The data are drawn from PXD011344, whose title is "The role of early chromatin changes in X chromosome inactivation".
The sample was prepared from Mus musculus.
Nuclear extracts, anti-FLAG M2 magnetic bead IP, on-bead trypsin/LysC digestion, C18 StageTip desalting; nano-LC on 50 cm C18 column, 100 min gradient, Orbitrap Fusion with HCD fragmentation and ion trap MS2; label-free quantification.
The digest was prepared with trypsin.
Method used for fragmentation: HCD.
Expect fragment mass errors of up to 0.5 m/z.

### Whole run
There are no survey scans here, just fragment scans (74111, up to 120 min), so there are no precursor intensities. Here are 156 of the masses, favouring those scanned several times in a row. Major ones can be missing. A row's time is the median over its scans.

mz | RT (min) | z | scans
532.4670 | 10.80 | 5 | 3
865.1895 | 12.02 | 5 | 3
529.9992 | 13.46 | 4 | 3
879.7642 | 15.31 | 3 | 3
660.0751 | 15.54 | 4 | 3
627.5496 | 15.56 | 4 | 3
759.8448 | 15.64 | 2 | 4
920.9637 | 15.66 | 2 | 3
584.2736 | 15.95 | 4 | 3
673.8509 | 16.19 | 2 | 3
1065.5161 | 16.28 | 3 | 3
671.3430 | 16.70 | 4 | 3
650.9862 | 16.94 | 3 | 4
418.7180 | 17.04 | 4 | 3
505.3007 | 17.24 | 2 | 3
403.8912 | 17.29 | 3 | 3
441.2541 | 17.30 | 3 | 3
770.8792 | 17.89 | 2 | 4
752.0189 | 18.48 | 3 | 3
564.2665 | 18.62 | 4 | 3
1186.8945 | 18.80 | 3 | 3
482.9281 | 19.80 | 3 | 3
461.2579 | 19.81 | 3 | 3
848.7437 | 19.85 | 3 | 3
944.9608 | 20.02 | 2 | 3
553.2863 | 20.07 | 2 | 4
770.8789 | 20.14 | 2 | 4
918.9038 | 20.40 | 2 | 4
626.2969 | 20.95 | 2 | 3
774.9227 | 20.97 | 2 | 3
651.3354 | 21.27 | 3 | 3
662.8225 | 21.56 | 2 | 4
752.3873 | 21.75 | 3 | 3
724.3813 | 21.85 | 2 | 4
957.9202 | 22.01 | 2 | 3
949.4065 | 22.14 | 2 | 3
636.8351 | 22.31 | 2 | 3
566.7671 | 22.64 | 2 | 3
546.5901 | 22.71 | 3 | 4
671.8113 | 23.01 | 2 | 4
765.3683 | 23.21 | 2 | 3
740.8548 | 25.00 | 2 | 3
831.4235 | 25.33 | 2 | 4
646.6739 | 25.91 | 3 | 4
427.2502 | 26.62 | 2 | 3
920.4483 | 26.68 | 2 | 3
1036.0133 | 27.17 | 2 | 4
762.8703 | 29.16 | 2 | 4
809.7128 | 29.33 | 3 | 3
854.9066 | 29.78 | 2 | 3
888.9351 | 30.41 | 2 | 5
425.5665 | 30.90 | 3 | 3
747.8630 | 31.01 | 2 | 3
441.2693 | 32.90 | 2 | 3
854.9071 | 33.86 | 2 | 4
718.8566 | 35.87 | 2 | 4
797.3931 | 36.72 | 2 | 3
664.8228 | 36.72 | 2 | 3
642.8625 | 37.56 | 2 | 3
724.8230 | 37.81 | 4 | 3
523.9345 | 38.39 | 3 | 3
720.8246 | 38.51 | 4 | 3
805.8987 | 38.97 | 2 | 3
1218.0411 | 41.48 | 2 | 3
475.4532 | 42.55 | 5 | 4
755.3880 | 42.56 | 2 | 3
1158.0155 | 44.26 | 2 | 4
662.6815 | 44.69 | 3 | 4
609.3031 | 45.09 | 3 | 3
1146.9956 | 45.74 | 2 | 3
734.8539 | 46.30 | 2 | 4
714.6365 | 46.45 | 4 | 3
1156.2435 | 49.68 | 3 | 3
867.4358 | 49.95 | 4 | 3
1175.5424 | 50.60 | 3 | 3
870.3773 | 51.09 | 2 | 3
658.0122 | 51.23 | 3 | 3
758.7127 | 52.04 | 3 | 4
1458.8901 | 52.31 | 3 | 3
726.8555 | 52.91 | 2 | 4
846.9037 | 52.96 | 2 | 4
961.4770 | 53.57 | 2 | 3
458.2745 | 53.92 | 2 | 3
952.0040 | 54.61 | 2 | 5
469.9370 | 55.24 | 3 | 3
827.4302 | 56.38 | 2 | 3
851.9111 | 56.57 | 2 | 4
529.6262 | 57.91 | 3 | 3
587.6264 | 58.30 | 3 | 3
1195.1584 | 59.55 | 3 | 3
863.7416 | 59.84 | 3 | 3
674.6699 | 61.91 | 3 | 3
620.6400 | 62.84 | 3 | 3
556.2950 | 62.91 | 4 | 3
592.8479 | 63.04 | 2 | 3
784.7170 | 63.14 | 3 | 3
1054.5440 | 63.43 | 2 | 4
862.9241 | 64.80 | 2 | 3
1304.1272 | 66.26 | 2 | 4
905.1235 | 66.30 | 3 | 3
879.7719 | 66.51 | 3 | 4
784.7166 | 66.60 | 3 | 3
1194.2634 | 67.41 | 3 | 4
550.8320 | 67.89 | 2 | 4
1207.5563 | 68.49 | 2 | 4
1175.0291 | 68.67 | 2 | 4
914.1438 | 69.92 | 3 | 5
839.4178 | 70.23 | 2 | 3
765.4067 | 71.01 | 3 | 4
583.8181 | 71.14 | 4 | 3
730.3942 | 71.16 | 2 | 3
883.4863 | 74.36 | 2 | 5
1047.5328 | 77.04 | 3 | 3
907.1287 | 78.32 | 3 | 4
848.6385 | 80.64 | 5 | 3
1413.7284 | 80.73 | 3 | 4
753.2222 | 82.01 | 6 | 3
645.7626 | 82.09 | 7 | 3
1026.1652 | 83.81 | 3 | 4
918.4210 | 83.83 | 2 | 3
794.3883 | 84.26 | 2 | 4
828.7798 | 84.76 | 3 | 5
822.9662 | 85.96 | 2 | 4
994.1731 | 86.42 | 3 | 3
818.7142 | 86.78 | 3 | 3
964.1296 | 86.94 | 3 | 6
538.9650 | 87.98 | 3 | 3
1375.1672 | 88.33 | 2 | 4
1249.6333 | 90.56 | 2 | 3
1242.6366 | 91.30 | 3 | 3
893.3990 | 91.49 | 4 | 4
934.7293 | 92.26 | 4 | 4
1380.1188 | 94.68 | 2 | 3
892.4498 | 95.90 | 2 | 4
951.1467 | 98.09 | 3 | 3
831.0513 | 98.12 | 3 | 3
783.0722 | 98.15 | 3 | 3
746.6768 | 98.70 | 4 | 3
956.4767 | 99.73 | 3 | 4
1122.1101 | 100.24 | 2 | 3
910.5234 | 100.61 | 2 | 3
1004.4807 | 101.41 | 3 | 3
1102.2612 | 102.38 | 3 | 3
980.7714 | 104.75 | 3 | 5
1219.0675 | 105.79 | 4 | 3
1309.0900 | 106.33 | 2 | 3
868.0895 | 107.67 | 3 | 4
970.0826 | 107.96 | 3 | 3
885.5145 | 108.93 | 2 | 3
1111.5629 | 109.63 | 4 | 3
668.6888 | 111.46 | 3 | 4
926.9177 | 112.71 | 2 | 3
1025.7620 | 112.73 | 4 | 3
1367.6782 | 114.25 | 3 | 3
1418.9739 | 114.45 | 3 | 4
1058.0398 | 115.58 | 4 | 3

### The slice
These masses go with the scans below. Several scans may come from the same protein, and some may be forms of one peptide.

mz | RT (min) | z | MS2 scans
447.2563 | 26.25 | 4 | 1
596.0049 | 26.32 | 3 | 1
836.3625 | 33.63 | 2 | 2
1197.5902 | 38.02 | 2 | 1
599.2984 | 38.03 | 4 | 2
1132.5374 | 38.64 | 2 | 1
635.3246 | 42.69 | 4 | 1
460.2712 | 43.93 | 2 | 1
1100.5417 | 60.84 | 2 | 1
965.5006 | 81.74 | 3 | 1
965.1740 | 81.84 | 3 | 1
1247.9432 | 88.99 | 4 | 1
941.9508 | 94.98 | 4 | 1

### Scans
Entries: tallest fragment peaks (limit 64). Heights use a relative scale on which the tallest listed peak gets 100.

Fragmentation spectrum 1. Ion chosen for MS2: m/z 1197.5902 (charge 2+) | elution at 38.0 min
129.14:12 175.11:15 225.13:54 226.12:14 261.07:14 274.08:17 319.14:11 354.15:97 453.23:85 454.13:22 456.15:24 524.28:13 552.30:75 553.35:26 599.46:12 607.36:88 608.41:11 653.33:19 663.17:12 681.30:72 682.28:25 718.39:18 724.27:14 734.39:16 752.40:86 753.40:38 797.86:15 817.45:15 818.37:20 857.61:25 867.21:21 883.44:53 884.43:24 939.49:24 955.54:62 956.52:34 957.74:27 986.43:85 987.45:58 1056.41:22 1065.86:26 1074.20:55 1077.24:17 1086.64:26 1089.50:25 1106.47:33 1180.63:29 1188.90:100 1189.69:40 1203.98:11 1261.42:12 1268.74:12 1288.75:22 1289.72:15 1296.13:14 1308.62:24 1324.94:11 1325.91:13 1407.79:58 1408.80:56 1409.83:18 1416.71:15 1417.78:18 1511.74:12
Peak labels: y5 (607.36), y9 (1106.47), y11 (1308.62), y18^2 (1077.24), b9 (1086.64), b11 (1288.75), b18^2 (1074.20), y1-18 (129.14), y6-17 (718.39), y9-17 (1089.50), b2-17 (225.13), b8-18 (955.54), prec-18^2 (1188.90), y5 M+1 (608.41), b8-18 M+1 (956.52), b11 M+1 (1289.72)
Leading candidate: KLGEMWNNLSDNEKQPYVTK
Confidence in the match: fairly confident
Could also be: none

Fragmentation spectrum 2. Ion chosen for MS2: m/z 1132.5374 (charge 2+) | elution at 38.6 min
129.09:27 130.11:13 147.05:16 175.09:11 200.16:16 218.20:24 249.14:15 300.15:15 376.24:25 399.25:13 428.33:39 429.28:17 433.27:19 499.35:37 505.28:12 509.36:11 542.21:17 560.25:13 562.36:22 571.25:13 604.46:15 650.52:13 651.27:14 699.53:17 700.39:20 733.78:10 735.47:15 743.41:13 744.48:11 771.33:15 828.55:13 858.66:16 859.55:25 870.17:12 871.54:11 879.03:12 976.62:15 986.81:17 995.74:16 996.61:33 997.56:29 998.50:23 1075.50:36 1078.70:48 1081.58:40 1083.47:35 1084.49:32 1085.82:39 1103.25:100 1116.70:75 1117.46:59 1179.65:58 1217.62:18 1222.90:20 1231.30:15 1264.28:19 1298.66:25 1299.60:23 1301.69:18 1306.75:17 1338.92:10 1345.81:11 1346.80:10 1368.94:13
Peak labels: y1 (147.05), y3 (376.24), y4 (505.28), y5 (604.46), y6 (735.47), y11 (1306.75), b6 (560.25), b9 (859.55), y1-18 (129.09), b6-18 (542.21), a3 (218.20), a5 (433.27)
Leading candidate: MGGNTVIEGVNDRADMVETQK
Confidence in the match: fairly confident
Could also be: none

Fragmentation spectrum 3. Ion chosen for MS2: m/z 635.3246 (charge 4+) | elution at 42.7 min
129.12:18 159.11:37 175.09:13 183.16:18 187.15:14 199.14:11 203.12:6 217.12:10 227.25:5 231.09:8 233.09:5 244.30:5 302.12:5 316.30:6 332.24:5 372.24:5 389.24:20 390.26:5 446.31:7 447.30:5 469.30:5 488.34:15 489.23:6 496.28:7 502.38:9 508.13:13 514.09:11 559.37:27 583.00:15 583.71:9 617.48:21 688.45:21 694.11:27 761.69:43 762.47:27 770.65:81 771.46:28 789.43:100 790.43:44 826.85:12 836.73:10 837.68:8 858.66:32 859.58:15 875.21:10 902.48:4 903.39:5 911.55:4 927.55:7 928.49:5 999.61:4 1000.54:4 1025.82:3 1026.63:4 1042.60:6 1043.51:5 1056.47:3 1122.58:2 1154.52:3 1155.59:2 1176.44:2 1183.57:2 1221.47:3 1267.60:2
Peak labels: y3 (332.24), y4 (389.24), y5 (488.34), y6 (559.37), y7 (688.45), y8 (789.43), y9 (902.48), y10 (999.61), b2 (175.09), b9 (927.55), b11 (1154.52), b12 (1267.60), b15^2 (770.65), b15^3 (514.09), y1-18 (129.12), y4-17 (372.24), b15-18^2 (761.69), y4 M+1 (390.26), y5 M+1 (489.23), y8 M+1 (790.43), b11 M+1 (1155.59)
Leading candidate: SSSNAHVEDKVLASNPITEAVGNAK
Confidence in the match: confident
Could also be: none

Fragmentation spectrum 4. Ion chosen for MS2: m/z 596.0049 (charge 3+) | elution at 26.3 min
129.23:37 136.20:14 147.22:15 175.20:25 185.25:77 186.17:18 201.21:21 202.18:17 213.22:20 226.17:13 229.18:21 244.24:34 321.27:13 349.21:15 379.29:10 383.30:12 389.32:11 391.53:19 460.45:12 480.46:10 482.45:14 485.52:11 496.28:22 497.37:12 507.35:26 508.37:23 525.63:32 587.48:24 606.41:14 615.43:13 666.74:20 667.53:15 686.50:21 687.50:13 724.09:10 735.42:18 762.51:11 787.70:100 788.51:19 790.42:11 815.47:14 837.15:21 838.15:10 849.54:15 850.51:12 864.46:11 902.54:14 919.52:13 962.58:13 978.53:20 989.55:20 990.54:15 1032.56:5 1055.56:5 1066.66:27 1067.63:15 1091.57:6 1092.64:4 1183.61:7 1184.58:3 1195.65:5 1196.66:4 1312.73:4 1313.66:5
Peak labels: y1 (147.22), y2 (244.24), y3 (391.53), y8^2 (485.52), y9 (1066.66), y10 (1195.65), y14^2 (787.70), y14^3 (525.63), y15^2 (837.15), b2 (213.22), y1-18 (129.23), y2-18 (226.17), y5-17 (615.43), y6-17 (686.50), y7-17 (815.47), a2 (185.25), y9 M+1 (1067.63), y10 M+1 (1196.66)
Leading candidate: LVGAIHEPHEAIKFPK
Confidence in the match: confident
Could also be: none

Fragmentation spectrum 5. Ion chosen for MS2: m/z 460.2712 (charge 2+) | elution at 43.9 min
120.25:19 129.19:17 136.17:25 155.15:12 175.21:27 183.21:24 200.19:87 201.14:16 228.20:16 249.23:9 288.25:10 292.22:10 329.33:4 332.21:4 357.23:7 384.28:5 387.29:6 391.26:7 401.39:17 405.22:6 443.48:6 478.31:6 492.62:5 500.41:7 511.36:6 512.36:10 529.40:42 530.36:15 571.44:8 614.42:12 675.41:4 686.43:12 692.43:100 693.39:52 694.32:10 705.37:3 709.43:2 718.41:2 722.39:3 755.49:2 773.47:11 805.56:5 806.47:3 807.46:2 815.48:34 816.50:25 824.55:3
Peak labels: y1 (175.21), y2 (288.25), y3 (401.39), y4 (529.40), y5 (692.43), y6 (805.56), b2 (228.20), b3 (391.26), y3-17 (384.28), y4-18 (511.36), y4-17 (512.36), y5-17 (675.41), b5-18 (614.42), a2 (200.19), imm(Y) (136.17), y4 M+1 (530.36), y5 M+1 (693.39), y6 M+1 (806.47)
Leading candidate: NLYQLIR
Confidence in the match: confident
Could also be: none

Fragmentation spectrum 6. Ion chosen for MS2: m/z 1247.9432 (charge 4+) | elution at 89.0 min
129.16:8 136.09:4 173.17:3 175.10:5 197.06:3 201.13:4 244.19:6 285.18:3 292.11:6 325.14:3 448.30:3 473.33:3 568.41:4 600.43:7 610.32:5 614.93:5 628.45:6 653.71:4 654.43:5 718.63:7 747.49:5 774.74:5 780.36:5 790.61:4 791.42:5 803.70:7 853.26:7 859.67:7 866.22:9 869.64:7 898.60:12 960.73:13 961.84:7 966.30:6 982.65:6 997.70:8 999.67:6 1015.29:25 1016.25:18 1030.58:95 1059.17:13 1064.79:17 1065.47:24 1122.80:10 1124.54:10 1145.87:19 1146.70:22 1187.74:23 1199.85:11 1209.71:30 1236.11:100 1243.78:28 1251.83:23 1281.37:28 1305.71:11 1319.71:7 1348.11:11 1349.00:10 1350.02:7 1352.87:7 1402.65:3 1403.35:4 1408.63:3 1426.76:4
Peak labels: none
Leading candidate: unidentified

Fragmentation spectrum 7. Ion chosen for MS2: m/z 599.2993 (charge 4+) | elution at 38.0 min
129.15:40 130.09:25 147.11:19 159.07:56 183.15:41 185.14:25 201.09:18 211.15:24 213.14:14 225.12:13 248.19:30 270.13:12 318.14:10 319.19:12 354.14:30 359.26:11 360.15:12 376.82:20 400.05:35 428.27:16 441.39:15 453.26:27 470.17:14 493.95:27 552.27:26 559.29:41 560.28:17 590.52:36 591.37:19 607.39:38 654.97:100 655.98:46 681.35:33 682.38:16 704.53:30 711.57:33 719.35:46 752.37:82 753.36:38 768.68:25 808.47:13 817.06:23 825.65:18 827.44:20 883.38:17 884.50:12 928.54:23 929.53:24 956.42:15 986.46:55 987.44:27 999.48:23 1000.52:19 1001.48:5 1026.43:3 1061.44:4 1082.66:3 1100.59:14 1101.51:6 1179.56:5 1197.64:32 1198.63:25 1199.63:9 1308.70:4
Peak labels: y1 (147.11), y2 (248.19), y5 (607.39), y11 (1308.70), y11^2 (654.97), y12^2 (711.57), y13^2 (768.68), y14^2 (825.65), b4 (428.27), b5 (559.29), y1-18 (129.15), b2-17 (225.12), b8-17 (956.42), imm(W) (159.07), b5 M+1 (560.28)
Leading candidate: KLGEMWNNLSDNEKQPYVTK
Confidence in the match: fairly confident
Could also be: none

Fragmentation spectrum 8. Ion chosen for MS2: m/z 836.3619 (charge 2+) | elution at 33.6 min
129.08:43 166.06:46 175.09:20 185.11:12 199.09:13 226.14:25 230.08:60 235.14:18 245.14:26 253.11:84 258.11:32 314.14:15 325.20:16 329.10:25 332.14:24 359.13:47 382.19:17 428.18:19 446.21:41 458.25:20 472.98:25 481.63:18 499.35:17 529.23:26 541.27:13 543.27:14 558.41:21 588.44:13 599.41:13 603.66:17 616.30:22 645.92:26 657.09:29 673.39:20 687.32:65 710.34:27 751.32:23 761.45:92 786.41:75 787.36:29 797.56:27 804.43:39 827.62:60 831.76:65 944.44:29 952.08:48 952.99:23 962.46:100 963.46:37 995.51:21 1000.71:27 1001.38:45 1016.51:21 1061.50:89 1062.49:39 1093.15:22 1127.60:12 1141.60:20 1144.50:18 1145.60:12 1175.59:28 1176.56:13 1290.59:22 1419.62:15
Peak labels: y1 (166.06), y2 (253.11), y3 (382.19), y6 (710.34), b2 (175.09), b6 (558.41), b7 (673.39), b8 (804.43), b9^2 (446.21), b10 (962.46), b11 (1061.50), b12 (1175.59), b12^2 (588.44), b13 (1290.59), b13^2 (645.92), b14 (1419.62), y2-18 (235.14), b3-18 (258.11), b6-17 (541.27), b8-18 (786.41), b10-18 (944.44), prec-18^2 (827.62), b10 M+1 (963.46), b11 M+1 (1062.49), b12 M+1 (1176.56)
Leading candidate: SSTPKGDMSAVNDESF
Confidence in the match: confident
Could also be: none

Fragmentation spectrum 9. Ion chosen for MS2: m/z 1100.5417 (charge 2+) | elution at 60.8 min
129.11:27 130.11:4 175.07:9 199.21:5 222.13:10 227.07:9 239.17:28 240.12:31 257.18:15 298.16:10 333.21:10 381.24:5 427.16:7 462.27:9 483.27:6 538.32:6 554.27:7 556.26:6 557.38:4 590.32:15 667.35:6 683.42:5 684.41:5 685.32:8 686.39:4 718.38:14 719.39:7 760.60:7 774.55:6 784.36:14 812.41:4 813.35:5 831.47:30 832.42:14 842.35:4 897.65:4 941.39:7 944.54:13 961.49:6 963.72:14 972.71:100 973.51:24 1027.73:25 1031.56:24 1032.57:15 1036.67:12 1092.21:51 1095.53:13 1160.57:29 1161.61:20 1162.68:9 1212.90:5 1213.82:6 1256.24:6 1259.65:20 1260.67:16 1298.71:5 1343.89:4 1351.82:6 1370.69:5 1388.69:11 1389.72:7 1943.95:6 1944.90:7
Peak labels: y1 (175.07), y3 (333.21), y4 (462.27), y5 (590.32), y6 (718.38), y7 (831.47), y8 (944.54), y9 (1031.56), y10 (1160.57), y11 (1259.65), y12 (1388.69), y17 (1943.95), y17^2 (972.71), y18^2 (1036.67), b2 (257.18), b4 (483.27), b5 (554.27), b6 (683.42), b7 (812.41), b8 (941.39), b12^2 (685.32), y7-18 (813.35), y12-18 (1370.69), y17-18^2 (963.72), y18-18^2 (1027.73), b2-18 (239.17), b2-17 (240.12), a7 (784.36), y6 M+1 (719.39), y7 M+1 (832.42), y9 M+1 (1032.57), y10 M+1 (1161.61), y11 M+1 (1260.67), y12 M+1 (1389.72), y17 M+1 (1944.90)
Leading candidate: KQPEAEEEVESILQQEASR
Confidence in the match: confident
Could also be: none

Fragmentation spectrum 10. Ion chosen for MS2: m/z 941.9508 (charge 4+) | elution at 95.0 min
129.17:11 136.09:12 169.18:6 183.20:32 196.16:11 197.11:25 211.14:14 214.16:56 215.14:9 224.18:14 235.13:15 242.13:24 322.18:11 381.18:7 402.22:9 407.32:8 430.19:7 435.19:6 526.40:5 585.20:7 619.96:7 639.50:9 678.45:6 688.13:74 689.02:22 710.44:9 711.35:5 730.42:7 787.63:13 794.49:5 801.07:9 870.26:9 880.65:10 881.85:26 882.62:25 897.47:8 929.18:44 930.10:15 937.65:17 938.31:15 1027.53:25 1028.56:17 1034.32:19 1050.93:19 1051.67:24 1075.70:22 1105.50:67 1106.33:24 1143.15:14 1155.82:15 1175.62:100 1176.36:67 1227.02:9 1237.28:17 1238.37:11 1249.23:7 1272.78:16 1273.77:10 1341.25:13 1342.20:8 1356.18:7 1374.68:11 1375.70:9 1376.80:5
Peak labels: y3 (381.18), y6 (710.44), y8 (880.65), y9 (1027.53), y12 (1374.68), y12^2 (688.13), y21^2 (1155.82), y22^2 (1237.28), y23^2 (1272.78), y24^2 (1341.25), y29^3 (1050.93), y30^3 (1105.50), y31^3 (1143.15), y32^3 (1175.62), b2 (242.13), y1-18 (129.17), b2-18 (224.18), b3-17 (322.18), b4-17 (435.19), a2 (214.16), y11^2 or y5 (639.50), prec-18^4 (937.65), imm(Y) (136.09), y6 M+1 (711.35), y9 M+1 (1028.56), y12 M+1 (1375.70)
Leading candidate: QLPIYGDAIIHAYSGQNMGDMDPHIFAVAEEAYK
Confidence in the match: fairly confident
Could also be: none

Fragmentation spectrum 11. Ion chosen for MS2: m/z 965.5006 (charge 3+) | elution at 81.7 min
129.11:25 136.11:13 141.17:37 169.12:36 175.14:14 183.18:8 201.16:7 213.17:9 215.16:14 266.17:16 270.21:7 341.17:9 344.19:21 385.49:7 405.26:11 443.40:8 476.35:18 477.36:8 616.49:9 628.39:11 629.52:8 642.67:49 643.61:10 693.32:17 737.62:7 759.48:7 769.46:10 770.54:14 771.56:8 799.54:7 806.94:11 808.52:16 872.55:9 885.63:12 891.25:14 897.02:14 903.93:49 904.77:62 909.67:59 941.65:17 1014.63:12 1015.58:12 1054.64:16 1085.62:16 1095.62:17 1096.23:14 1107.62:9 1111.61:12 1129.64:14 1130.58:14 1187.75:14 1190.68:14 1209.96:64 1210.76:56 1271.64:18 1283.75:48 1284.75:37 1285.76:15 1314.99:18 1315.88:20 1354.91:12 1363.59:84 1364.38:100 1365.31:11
Peak labels: none
Leading candidate: no confident match

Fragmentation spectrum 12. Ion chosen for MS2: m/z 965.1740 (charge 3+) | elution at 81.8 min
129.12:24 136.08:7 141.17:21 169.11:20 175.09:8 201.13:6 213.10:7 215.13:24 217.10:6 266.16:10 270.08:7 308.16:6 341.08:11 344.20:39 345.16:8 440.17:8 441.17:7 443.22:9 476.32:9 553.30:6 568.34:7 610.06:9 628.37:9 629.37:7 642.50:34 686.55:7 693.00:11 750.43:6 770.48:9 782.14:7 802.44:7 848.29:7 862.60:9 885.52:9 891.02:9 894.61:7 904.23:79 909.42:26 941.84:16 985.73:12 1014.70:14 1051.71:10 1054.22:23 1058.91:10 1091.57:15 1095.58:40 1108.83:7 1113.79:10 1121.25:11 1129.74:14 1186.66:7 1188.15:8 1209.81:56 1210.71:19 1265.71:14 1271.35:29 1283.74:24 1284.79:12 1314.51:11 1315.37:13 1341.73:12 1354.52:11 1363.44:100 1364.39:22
Peak labels: y1 (175.09), y6 (770.48), y7 (885.52), y7^2 (443.22), y8 (1014.70), y10 (1186.66), y11 (1283.74), y11^2 (642.50), y12^2 (693.00), y21^2 (1209.81), y23^2 (1314.51), y24^2 (1363.44), y24^3 (909.42), y25^3 (941.84), b2 (169.11), b3 (266.16), b5 (476.32), y11-18 (1265.71), a2 (141.17), imm(Y) (136.08), y11 M+1 (1284.79)
Leading candidate: APPPLPPVYSMETETPTAEDIQLLKR
Confidence in the match: fairly confident
Could also be: none

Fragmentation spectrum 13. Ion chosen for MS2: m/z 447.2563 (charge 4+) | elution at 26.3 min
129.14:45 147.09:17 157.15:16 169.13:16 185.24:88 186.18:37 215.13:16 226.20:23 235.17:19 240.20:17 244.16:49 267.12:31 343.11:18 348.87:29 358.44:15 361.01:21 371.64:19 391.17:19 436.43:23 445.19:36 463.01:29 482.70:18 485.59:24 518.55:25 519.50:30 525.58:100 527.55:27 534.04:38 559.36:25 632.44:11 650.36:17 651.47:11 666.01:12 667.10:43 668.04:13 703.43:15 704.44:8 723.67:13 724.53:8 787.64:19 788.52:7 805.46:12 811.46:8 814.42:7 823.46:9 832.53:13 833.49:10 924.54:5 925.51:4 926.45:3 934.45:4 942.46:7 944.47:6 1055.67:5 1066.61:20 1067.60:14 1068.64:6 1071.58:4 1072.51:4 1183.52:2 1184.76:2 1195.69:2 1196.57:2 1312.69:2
The same neutral mass as scan 4, at another charge and at about the same time. The peaks in common include that scan's y1, y2, y3, y8^2, y9, y10, y14^2 and y14^3.
Peak labels: y1 (147.09), y2 (244.16), y3 (391.17), y5 (632.44), y6 (703.43), y7 (832.53), y8^2 (485.59), y9 (1066.61), y9^2 (534.04), y10 (1195.69), y11^2 (667.10), y11^3 (445.19), y12^2 (723.67), y12^3 (482.70), y14^2 (787.64), y14^3 (525.58), b7^2 (361.01), y1-18 (129.14), y2-18 (226.20), y7-18 (814.42), b5-18 (436.43), b15-18^2 (811.46), a2 (185.24), y4 or y14-18^3 (519.50), y6 M+1 (704.44), y9 M+1 (1067.60)
Leading candidate: LVGAIHEPHEAIKFPK
Confidence in the match: confident
Could also be: none

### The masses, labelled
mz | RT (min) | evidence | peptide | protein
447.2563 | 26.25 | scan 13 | LVGAIHEPHEAIKFPK | Myo5c
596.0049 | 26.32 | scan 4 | LVGAIHEPHEAIKFPK | Myo5c
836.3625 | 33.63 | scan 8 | SSTPKGDMSAVNDESF | Rybp
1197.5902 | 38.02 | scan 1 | KLGEMWNNLSDNEKQPYVTK | Hmgb3
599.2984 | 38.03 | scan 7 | KLGEMWNNLSDNEKQPYVTK | Hmgb3
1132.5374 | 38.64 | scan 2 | MGGNTVIEGVNDRADMVETQK | Myo5c
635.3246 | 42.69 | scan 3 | SSSNAHVEDKVLASNPITEAVGNAK | Myo5c
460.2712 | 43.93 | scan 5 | NLYQLIR | Myo5c
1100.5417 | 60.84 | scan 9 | KQPEAEEEVESILQQEASR | Myo5c
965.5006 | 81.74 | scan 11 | unlabelled | -
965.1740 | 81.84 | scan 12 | APPPLPPVYSMETETPTAEDIQLLKR | Ppp2r5d
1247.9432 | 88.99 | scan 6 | unlabelled | -
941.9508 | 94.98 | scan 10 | QLPIYGDAIIHAYSGQNMGDMDPHIFAVAEEAYK | Myo5c

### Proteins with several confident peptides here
- Scans 2, 3, 4, 5, 9, 10 and 13: 6 peptides of Unconventional myosin-Va (Myo5c, E9Q1F5). These scans cover residues 113-146, 184-208, 288-308, 825-831 and 1278-1312 of its 1742 residues.